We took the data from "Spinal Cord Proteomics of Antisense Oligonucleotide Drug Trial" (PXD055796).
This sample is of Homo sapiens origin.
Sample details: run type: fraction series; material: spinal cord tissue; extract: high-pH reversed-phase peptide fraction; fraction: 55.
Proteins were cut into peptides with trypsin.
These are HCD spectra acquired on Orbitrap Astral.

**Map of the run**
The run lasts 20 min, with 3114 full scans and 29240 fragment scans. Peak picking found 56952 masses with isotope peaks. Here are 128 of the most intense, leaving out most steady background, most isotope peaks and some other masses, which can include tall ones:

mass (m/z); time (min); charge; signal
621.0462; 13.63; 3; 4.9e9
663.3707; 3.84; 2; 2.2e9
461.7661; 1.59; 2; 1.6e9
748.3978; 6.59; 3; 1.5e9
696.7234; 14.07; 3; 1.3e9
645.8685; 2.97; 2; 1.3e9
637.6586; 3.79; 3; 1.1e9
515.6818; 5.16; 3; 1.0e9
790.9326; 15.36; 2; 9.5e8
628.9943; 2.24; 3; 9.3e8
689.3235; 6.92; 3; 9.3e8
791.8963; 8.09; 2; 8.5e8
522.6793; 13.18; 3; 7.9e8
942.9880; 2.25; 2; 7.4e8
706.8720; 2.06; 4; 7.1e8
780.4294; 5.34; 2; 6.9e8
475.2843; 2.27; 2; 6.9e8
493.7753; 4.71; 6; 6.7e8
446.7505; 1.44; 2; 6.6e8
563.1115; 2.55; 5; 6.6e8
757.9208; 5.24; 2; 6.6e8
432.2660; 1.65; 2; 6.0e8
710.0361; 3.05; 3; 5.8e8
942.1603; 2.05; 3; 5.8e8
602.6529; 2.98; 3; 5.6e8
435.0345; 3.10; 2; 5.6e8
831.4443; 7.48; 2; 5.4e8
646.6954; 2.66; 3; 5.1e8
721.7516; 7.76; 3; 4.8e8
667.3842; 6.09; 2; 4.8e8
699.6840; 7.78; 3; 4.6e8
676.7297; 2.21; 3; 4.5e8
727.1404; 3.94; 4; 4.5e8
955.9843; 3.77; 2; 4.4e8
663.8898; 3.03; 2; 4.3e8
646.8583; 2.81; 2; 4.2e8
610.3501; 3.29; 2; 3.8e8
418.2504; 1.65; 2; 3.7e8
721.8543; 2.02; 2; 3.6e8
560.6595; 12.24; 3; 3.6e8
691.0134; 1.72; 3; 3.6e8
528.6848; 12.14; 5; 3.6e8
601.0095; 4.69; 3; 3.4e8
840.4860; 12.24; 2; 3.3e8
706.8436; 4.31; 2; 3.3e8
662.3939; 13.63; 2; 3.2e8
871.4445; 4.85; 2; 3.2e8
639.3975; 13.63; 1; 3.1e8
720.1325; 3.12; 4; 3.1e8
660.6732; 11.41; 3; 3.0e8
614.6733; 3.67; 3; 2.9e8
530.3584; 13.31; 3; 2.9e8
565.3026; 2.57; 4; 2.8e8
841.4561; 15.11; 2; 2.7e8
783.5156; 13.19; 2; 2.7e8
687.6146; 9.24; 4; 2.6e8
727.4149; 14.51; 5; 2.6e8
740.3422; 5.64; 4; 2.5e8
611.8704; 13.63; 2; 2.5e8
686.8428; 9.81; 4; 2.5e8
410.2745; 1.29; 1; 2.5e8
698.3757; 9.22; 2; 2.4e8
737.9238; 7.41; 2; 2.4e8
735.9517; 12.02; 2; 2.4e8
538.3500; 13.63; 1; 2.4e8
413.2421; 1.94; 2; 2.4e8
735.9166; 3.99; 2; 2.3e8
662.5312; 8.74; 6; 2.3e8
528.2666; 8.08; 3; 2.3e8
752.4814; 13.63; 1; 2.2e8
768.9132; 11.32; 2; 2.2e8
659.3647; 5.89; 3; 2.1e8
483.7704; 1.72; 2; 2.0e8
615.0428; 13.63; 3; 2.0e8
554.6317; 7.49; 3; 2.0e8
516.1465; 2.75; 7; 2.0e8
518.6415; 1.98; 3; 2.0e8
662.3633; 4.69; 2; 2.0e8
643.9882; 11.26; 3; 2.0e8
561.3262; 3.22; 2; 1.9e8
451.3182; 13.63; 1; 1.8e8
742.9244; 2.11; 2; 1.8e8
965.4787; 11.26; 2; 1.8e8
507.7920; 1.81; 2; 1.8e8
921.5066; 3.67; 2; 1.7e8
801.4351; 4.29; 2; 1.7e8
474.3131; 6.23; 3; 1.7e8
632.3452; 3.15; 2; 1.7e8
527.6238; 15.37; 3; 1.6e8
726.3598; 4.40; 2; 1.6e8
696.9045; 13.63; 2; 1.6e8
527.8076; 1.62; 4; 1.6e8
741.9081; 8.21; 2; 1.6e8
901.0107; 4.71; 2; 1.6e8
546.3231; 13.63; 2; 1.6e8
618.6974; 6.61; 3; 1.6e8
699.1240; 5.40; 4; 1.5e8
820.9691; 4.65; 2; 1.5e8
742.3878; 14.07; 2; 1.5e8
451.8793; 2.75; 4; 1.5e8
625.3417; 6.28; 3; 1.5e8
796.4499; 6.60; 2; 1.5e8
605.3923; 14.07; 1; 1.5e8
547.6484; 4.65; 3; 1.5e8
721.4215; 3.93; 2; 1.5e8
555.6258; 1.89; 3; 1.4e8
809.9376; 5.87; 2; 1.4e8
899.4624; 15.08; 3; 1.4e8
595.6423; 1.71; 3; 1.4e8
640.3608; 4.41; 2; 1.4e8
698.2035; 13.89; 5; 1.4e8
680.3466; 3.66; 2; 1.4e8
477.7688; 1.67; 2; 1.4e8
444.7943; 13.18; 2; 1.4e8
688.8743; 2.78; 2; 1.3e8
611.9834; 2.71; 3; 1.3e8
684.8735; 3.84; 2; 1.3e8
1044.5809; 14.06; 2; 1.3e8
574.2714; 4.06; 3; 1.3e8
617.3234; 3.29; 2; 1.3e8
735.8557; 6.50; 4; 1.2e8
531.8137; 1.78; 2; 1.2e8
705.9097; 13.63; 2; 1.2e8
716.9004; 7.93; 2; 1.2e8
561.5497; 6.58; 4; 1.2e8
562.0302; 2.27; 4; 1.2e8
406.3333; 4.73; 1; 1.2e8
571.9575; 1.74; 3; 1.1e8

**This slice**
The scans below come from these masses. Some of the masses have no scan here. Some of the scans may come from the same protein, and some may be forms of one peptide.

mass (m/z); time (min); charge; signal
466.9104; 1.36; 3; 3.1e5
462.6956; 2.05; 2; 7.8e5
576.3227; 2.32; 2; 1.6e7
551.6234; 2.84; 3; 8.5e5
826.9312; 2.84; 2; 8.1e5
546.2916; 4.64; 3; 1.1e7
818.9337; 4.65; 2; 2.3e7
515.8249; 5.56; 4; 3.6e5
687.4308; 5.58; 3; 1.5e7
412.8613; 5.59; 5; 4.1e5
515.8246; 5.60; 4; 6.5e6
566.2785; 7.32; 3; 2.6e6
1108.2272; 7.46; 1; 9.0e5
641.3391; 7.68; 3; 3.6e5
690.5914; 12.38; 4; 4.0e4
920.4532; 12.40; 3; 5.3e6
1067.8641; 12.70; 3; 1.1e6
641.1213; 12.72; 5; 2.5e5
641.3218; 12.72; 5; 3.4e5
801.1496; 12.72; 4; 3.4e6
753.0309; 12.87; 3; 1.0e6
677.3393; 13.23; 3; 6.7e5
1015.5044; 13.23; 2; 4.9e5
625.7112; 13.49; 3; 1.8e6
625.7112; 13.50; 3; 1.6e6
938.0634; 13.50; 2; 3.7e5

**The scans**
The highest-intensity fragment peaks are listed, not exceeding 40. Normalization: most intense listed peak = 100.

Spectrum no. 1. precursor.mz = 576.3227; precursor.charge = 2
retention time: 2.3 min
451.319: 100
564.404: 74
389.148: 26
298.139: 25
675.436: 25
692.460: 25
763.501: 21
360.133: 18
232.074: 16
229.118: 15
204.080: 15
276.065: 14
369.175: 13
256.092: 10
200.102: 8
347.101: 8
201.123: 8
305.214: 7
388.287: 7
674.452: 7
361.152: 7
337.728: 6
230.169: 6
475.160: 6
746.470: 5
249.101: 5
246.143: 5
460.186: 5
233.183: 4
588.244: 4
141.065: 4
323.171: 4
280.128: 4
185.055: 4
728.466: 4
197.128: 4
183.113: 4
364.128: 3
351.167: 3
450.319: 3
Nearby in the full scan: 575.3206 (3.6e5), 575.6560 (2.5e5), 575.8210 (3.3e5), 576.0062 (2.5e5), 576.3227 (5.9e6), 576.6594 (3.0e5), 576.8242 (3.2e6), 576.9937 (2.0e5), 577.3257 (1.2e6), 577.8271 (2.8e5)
Peptide call: [+42.0106]-AGVSAC[+57.0215]IK[+304.2071]
Est. probability: 90%
Peak labels: 451.319 (y1), 564.404 (y2), 588.244 (b6), 305.214 (cleaved tag)

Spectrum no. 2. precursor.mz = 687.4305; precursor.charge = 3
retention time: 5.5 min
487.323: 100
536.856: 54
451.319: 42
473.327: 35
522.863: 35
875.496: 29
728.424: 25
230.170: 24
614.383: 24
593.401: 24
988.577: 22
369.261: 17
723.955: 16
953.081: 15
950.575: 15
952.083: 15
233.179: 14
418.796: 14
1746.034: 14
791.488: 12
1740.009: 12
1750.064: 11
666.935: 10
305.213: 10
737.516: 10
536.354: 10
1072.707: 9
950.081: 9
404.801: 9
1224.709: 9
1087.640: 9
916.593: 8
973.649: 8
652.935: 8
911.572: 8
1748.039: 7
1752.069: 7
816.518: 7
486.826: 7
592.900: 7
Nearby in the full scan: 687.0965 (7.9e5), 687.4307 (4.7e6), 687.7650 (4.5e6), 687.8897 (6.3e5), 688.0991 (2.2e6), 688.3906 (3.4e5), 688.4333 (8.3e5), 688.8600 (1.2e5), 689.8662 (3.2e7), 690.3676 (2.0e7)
Peptide call: [+304.2071]-K[+304.2071]VHVIFNYK[+304.2071]
Est. probability: 99%
Peak labels: 451.319 (y1), 614.383 (y2), 728.424 (y3), 875.496 (y4), 988.577 (y5), 1087.640 (y6), 1224.709 (y7), 737.516 (b1), 369.261 (b1++), 418.796 (b2++), 973.649 (b3), 487.323 (b3++), 1072.707 (b4), 536.856 (b4++), 593.401 (b5++), 666.935 (b6++), 723.955 (b7++), 305.213 (cleaved tag)

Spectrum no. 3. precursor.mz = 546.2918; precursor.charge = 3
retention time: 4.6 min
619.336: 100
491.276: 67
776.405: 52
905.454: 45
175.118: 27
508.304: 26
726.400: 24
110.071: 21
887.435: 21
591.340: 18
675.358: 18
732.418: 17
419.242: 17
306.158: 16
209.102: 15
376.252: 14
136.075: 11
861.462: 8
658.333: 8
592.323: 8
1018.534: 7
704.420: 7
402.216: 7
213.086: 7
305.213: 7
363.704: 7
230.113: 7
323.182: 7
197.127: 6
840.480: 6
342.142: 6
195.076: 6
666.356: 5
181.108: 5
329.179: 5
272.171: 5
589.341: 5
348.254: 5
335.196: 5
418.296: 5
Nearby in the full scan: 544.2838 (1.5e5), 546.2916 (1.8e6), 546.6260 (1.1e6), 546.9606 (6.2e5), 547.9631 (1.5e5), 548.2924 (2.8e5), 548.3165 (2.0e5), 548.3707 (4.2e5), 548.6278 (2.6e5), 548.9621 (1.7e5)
Peptide call: [+304.2071]-ADQIETQQLMR
Est. probability: 99%
Peak labels: 175.118 (y1), 306.158 (y2), 419.242 (y3), 675.358 (y5), 776.405 (y6), 905.454 (y7), 1018.534 (y8), 376.252 (b1), 491.276 (b2), 619.336 (b3), 732.418 (b4), 861.462 (b5), 402.216 (y3-NH3), 658.333 (y5-NH3), 887.435 (y7-H2O), 348.254 (a1), 591.340 (a3), 704.420 (a4), 230.113 (internal-TQ), 305.213 (cleaved tag)

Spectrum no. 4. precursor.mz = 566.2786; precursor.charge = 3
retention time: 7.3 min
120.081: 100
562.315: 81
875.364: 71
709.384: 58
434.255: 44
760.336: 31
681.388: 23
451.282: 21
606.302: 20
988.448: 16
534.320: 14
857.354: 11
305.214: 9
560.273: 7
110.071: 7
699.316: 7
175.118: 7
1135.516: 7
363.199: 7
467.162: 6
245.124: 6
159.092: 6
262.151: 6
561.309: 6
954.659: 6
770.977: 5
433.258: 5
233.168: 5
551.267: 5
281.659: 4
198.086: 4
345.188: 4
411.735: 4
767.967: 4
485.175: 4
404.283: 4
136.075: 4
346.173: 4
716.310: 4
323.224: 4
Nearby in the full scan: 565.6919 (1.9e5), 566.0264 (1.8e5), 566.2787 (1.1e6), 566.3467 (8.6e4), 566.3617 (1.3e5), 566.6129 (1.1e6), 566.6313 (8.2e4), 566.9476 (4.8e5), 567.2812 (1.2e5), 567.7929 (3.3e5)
Peptide call: [+304.2071]-EQFLDGD[-18.0106]GWTSR
Est. probability: 85%
Peak labels: 175.118 (y1), 262.151 (y2), 363.199 (y3), 606.302 (y5), 760.336 (y7), 875.364 (y8), 988.448 (y9), 1135.516 (y10), 434.255 (b1), 562.315 (b2), 709.384 (b3), 245.124 (y2-NH3), 345.188 (y3-H2O), 346.173 (y3-NH3), 857.354 (y8-H2O), 534.320 (a2), 681.388 (a3), 560.273 (precursor-H2O+++), 120.081 (F immonium), 159.092 (W immonium), 305.214 (cleaved tag)

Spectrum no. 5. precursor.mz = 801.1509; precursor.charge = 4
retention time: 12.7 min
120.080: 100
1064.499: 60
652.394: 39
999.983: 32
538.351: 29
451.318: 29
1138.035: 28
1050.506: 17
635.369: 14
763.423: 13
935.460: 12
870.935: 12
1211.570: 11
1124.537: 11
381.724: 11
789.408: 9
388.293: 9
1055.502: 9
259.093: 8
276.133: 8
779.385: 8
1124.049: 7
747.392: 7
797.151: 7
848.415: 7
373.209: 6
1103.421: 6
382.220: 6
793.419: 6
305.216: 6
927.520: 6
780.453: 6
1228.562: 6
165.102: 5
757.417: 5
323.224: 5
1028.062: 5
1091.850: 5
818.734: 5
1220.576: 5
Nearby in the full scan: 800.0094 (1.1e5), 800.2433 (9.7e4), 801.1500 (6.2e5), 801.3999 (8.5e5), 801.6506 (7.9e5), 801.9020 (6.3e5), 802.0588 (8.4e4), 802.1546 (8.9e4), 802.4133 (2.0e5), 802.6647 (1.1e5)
Peptide call: [+304.2071]-GNSSESIEAIREYEEEFFQNSK[+304.2071]
Est. probability: 99%
Peak labels: 451.318 (y1), 538.351 (y2), 652.394 (y3), 780.453 (y4), 927.520 (y5), 779.385 (b5), 789.408 (b12++), 870.935 (b13++), 935.460 (b14++), 999.983 (b15++), 1064.499 (b16++), 1138.035 (b17++), 1211.570 (b18++), 635.369 (y3-NH3), 763.423 (y4-NH3), 381.724 (y4-H2O++), 382.220 (y4-NH3++), 1055.502 (b16-H2O++), 259.093 (internal-EE), 276.133 (internal-FQ), 120.080 (F immonium), 305.216 (cleaved tag)

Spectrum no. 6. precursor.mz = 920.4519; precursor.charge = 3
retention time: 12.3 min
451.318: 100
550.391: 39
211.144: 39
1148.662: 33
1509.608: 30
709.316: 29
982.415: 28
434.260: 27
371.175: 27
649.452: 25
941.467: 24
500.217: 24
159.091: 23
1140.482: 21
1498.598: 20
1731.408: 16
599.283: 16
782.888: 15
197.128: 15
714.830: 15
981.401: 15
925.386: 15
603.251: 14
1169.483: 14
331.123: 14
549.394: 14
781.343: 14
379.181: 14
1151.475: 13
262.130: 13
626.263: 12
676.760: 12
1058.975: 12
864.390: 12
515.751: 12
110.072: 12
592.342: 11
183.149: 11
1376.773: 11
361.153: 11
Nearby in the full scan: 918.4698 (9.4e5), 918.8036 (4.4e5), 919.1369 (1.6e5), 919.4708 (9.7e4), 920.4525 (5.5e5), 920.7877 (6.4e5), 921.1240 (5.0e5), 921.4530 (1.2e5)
Peptide call: [+304.2071]-EC[+57.0215]DTDGWTNDIPIC[+57.0215]EVVK[+304.2071]
Est. probability: 99%
Peak labels: 451.318 (y1), 550.391 (y2), 649.452 (y3), 1148.662 (y7), 1376.773 (y9), 434.260 (b1), 709.316 (b3), 925.386 (b5), 982.415 (b6), 1498.598 (b10), 183.149 (internal-IP-CO), 211.144 (internal-IP), 331.123 (internal-TND), 371.175 (internal-PIC[+57.0215]), 500.217 (internal-PIC[+57.0215]E), 599.283 (internal-PIC[+57.0215]EV), 159.091 (W immonium)

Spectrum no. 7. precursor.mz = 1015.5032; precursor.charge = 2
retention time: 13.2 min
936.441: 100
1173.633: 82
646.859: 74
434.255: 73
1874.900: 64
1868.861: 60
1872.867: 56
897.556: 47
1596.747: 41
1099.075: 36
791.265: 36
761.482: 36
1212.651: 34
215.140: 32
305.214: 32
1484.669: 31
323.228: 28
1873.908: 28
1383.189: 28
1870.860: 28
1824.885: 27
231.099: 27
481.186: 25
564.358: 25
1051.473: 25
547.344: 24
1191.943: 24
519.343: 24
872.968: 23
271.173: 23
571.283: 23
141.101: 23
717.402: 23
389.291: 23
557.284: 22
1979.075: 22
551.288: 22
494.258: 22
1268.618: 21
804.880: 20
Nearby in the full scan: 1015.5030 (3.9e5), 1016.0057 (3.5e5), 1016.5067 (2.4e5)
Peptide call: [+304.2071]-ELTLSMDELEENFR
Est. probability: 90%
Peak labels: 936.441 (y7), 1051.473 (y8), 1596.747 (y13), 434.255 (b1), 547.344 (b2), 761.482 (b4), 519.343 (a2), 305.214 (cleaved tag)

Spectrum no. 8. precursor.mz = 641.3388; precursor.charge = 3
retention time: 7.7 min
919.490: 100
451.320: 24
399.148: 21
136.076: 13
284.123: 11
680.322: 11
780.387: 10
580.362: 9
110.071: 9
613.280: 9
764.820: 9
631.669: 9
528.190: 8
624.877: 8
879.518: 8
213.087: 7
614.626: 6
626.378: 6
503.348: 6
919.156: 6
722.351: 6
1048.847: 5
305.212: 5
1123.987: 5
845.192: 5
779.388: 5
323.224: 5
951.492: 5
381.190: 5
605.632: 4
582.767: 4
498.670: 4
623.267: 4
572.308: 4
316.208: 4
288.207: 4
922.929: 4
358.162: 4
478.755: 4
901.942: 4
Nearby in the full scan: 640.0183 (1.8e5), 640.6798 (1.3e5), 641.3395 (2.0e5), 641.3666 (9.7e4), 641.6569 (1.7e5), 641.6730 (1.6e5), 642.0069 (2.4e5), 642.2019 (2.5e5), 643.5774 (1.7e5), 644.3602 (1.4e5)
Peptide call: [+304.2071]-MDEVTYGELEK[+304.2071]
Est. probability: 99%
Peak labels: 451.320 (y1), 580.362 (y2), 879.518 (y5), 572.308 (y7++), 680.322 (b3), 779.388 (b4), 136.076 (Y immonium), 305.212 (cleaved tag)

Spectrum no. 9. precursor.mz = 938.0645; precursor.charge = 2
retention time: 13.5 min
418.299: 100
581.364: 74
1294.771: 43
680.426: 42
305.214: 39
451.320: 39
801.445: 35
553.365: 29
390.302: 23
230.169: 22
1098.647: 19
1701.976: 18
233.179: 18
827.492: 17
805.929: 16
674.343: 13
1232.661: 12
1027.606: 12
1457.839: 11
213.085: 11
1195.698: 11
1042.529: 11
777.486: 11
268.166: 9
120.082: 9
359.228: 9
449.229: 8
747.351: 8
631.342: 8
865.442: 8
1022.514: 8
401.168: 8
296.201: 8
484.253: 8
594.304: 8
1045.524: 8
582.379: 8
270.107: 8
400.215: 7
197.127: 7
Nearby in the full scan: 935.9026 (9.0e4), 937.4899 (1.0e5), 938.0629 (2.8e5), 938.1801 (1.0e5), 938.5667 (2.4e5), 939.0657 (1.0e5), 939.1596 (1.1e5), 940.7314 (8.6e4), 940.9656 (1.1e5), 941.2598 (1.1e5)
Peptide call: [+304.2071]-LYPVASLFTQK[+304.2071]
Est. probability: 99%
Peak labels: 451.320 (y1), 680.426 (y3), 827.492 (y4), 1027.606 (y6), 1098.647 (y7), 1294.771 (y9), 1457.839 (y10), 418.299 (b1), 581.364 (b2), 777.486 (b4), 1195.698 (b8), 390.302 (a1), 553.365 (a2), 197.127 (internal-PV), 268.166 (internal-PVA), 120.082 (F immonium), 305.214 (cleaved tag)

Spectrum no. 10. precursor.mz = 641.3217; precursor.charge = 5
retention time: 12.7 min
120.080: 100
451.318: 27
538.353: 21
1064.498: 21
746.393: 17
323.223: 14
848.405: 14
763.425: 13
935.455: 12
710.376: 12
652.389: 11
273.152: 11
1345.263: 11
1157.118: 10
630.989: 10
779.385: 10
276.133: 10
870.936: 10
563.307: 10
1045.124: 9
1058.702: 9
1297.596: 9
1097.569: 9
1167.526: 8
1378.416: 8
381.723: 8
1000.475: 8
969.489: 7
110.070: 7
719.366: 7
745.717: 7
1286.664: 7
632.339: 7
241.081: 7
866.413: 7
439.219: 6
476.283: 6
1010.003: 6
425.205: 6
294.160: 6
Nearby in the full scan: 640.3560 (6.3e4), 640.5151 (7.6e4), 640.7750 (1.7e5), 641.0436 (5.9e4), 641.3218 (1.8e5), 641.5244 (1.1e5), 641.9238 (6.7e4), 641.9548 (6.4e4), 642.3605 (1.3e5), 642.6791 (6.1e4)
Peptide call: [+304.2071]-GNSSESIEAIREYEEEFFQNSK[+304.2071] selected as M+1
Est. probability: 90%
Peak labels: 451.318 (y1), 538.353 (y2), 652.389 (y3), 476.283 (b2), 563.307 (b3), 779.385 (b5), 866.413 (b6), 870.936 (b13++), 935.455 (b14++), 1064.498 (b16++), 763.425 (y4-NH3), 381.723 (y4-H2O++), 632.339 (b4-H2O), 848.405 (b6-H2O), 276.133 (internal-FQ), 120.080 (F immonium)

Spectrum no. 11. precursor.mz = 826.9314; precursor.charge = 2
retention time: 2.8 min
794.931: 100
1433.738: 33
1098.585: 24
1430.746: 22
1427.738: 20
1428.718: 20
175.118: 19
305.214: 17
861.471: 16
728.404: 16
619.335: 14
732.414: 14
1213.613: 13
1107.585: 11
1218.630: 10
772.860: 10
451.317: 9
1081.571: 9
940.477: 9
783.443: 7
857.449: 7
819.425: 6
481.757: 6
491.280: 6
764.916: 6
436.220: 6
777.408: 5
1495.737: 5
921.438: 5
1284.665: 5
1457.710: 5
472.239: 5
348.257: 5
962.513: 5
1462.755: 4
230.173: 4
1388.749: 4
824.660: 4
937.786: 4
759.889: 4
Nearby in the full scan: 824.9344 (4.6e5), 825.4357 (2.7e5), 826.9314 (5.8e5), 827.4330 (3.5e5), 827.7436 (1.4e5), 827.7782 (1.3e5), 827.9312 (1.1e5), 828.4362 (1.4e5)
Against scan 3, this peptide measures about 15.99 Da heavier. Recurring here: scan 3's b2, b3, b4, b5 and y1. Shifted by that mass: that scan's y7 to 921.438.
Peptide call: [+304.2071]-ADQIETQQLM[+15.9949]R
Est. probability: 99%
Peak labels: 175.118 (y1), 921.438 (y7), 491.280 (b2), 619.335 (b3), 732.414 (b4), 861.471 (b5), 962.513 (b6), 1218.630 (b8), 728.404 (y6-CH4SO), 857.449 (y7-CH4SO), 1098.585 (y9-CH4SO), 1213.613 (y10-CH4SO), 348.257 (a1), 794.931 (precursor-CH4SO++), 305.214 (cleaved tag)

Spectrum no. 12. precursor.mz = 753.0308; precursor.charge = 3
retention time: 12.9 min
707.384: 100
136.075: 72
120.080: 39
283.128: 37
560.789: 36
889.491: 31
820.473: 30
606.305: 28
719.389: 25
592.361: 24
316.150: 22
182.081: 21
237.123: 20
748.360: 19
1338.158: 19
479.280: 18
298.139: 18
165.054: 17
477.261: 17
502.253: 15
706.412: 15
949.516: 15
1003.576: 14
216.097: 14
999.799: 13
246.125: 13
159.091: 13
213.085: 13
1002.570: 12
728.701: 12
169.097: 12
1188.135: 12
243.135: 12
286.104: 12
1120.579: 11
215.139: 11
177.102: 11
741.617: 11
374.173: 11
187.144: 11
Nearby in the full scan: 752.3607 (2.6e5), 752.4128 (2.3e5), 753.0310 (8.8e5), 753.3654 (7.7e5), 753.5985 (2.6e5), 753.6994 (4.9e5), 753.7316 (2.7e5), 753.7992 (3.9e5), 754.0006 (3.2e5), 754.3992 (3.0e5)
Peptide call: [+304.2071]-SSIDIENGFISESQYTY
Est. probability: 99%
Peak labels: 182.081 (y1), 283.128 (y2), 479.280 (b2), 592.361 (b3), 707.384 (b4), 820.473 (b5), 949.516 (b6), 1120.579 (b8), 215.139 (internal-IE-CO), 216.097 (internal-SQ), 243.135 (internal-IE), 298.139 (internal-SID-H2O), 316.150 (internal-SID), 120.080 (F immonium), 136.075 (Y immonium)

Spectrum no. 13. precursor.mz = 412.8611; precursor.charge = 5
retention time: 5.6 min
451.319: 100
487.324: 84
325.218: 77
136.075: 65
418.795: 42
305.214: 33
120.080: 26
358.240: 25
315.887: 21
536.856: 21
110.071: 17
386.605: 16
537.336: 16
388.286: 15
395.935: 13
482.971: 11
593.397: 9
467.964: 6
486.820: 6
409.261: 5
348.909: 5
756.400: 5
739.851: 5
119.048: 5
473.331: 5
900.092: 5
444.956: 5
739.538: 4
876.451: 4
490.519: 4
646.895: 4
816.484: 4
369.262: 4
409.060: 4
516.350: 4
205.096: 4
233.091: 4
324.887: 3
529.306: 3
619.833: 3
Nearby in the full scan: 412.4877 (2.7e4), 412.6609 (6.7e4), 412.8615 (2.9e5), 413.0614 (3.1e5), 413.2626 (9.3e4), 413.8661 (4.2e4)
Same neutral mass as scan 2, in a different charge state and at about the same time. Recurring here: scan 2's b1++, b2++, b3++, b4++, b5++ and y1.
Peptide call: [+304.2071]-K[+304.2071]VHVIFNYK[+304.2071]
Est. probability: 98%
Peak labels: 451.319 (y1), 369.262 (b1++), 418.795 (b2++), 487.324 (b3++), 325.218 (b3+++), 536.856 (b4++), 358.240 (b4+++), 593.397 (b5++), 395.935 (b5+++), 444.956 (b6+++), 482.971 (b7+++), 409.261 (precursor-H2O^5), 110.071 (H immonium), 120.080 (F immonium), 136.075 (Y immonium), 305.214 (cleaved tag)

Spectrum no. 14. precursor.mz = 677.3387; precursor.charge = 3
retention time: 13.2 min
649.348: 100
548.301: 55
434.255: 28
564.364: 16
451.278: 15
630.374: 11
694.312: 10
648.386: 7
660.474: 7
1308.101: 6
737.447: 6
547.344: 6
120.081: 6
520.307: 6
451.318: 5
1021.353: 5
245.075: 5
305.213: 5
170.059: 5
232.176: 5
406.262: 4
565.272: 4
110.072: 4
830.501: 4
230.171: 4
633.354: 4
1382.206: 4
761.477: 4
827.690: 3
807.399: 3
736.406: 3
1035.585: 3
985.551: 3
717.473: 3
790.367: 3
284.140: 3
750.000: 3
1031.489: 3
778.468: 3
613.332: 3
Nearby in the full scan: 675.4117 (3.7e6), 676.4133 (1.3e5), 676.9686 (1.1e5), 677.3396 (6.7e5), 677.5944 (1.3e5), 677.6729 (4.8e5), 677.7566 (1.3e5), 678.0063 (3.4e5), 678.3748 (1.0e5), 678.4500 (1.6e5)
Same neutral mass as scan 7, at another charge and at about the same time. The peaks in common include scan 7's b1, b2 and b4.
Peptide call: [+304.2071]-ELTLSMDELEENFR
Est. probability: 99%
Peak labels: 565.272 (y4), 694.312 (y5), 807.399 (y6), 434.255 (b1), 547.344 (b2), 648.386 (b3), 761.477 (b4), 790.367 (y6-NH3), 630.374 (b3-H2O), 830.501 (b5-H2O), 406.262 (a1), 120.081 (F immonium), 305.213 (cleaved tag)

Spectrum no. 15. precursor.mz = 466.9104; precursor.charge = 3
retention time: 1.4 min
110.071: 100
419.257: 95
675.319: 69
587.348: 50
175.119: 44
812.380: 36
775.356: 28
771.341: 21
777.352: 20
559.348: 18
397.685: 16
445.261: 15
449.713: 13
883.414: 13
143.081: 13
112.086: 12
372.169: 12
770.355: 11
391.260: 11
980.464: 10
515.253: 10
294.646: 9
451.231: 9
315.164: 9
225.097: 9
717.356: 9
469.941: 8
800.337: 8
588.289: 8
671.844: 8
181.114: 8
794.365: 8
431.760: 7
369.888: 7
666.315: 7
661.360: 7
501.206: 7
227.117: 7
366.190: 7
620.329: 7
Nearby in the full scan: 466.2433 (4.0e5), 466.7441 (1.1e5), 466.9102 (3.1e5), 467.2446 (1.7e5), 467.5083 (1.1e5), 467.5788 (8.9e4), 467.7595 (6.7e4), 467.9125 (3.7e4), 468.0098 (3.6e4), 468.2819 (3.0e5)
Peptide call: [+304.2071]-NPAHSHFER
Est. probability: 99%
Peak labels: 175.119 (y1), 451.231 (y3), 588.289 (y4), 294.646 (y4++), 675.319 (y5), 812.380 (y6), 883.414 (y7), 980.464 (y8), 419.257 (b1), 587.348 (b3), 794.365 (y6-H2O), 397.685 (y6-H2O++), 391.260 (a1), 559.348 (a3), 225.097 (internal-HS), 372.169 (internal-SHF), 501.206 (internal-SHFE), 110.071 (H immonium), 112.086 (R-NH3 immonium)

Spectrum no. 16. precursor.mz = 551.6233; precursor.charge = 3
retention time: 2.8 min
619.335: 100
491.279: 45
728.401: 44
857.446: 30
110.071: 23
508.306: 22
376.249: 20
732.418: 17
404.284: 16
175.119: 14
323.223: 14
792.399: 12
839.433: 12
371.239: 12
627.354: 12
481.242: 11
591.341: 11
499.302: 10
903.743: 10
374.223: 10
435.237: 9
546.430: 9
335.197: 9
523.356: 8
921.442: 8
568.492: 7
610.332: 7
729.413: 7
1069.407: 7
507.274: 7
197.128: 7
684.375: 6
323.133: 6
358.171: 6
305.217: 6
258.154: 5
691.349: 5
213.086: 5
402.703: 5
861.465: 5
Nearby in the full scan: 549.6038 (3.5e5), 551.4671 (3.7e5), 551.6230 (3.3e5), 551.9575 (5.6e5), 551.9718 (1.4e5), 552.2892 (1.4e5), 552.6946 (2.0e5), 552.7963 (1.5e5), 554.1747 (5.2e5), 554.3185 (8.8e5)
Same neutral mass as scan 11, in a different charge state and at about the same time. The peaks in common include scan 11's b2, b3, b4, b5, y1 and y7.
Peptide call: [+304.2071]-ADQIETQQLM[+15.9949]R
Est. probability: 99%
Peak labels: 175.119 (y1), 435.237 (y3), 691.349 (y5), 792.399 (y6), 921.442 (y7), 376.249 (b1), 491.279 (b2), 619.335 (b3), 732.418 (b4), 861.465 (b5), 258.154 (y2-CH4SO), 371.239 (y3-CH4SO), 627.354 (y5-CH4SO), 728.401 (y6-CH4SO), 857.446 (y7-CH4SO), 591.341 (a3), 358.171 (internal-TQQ)

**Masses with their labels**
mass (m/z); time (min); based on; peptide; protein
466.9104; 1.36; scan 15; [+304.2071]-NPAHSHFER; VPS13D
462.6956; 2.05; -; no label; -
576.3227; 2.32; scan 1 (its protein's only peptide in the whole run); [+42.0106]-AGVSAC[+57.0215]IK[+304.2071]; TSPAN8 (rests on one peptide)
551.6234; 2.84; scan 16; [+304.2071]-ADQIETQQLM[+15.9949]R; EHD1 (or a close relative)
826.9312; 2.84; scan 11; [+304.2071]-ADQIETQQLM[+15.9949]R; EHD1 (or a close relative)
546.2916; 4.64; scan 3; [+304.2071]-ADQIETQQLMR; EHD1 (or a close relative)
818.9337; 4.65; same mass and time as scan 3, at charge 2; [+304.2071]-ADQIETQQLMR; EHD1 (or a close relative)
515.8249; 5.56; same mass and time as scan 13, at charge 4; [+304.2071]-K[+304.2071]VHVIFNYK[+304.2071]; CALR
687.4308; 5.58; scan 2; [+304.2071]-K[+304.2071]VHVIFNYK[+304.2071]; CALR
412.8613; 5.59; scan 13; [+304.2071]-K[+304.2071]VHVIFNYK[+304.2071]; CALR
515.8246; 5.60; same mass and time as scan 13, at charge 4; [+304.2071]-K[+304.2071]VHVIFNYK[+304.2071]; CALR
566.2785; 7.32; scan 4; [+304.2071]-EQFLDGD[-18.0106]GWTSR; CALR
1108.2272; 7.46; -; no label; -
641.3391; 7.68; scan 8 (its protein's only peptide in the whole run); [+304.2071]-MDEVTYGELEK[+304.2071]; HNRNPUL2 (rests on one peptide)
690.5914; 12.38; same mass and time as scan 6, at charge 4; [+304.2071]-EC[+57.0215]DTDGWTNDIPIC[+57.0215]EVVK[+304.2071]; CFH
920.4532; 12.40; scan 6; [+304.2071]-EC[+57.0215]DTDGWTNDIPIC[+57.0215]EVVK[+304.2071]; CFH
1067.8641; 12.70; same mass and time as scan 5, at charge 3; [+304.2071]-GNSSESIEAIREYEEEFFQNSK[+304.2071]; OPA1
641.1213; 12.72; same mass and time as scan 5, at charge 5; [+304.2071]-GNSSESIEAIREYEEEFFQNSK[+304.2071]; OPA1
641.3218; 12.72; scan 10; [+304.2071]-GNSSESIEAIREYEEEFFQNSK[+304.2071] selected as M+1; OPA1
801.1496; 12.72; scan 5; [+304.2071]-GNSSESIEAIREYEEEFFQNSK[+304.2071]; OPA1
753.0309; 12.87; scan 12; [+304.2071]-SSIDIENGFISESQYTY; CFH
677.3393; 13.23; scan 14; [+304.2071]-ELTLSMDELEENFR; VPS13D
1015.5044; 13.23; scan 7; [+304.2071]-ELTLSMDELEENFR; VPS13D
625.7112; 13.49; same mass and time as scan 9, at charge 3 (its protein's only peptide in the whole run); [+304.2071]-LYPVASLFTQK[+304.2071]; PDPR (rests on one peptide)
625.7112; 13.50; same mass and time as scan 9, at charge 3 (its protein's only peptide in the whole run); [+304.2071]-LYPVASLFTQK[+304.2071]; PDPR (rests on one peptide)
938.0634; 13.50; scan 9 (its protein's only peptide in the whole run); [+304.2071]-LYPVASLFTQK[+304.2071]; PDPR (rests on one peptide)

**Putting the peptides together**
- Scans 2, 4 and 13: 2 peptides of Calreticulin (CALR, P27797). These scans cover residues 25-36 and 143-151 of its 417 residues.
- Scans 6 and 12: 2 peptides of Complement factor H (CFH, P08603). These scans cover residues 128-145 and 451-467 of its 1231 residues.
- Scans 7, 14 and 15: 2 peptides of Intermembrane lipid transfer protein VPS13D (VPS13D, Q5THJ4). These scans cover residues 616-624 and 1302-1315 of its 4388 residues.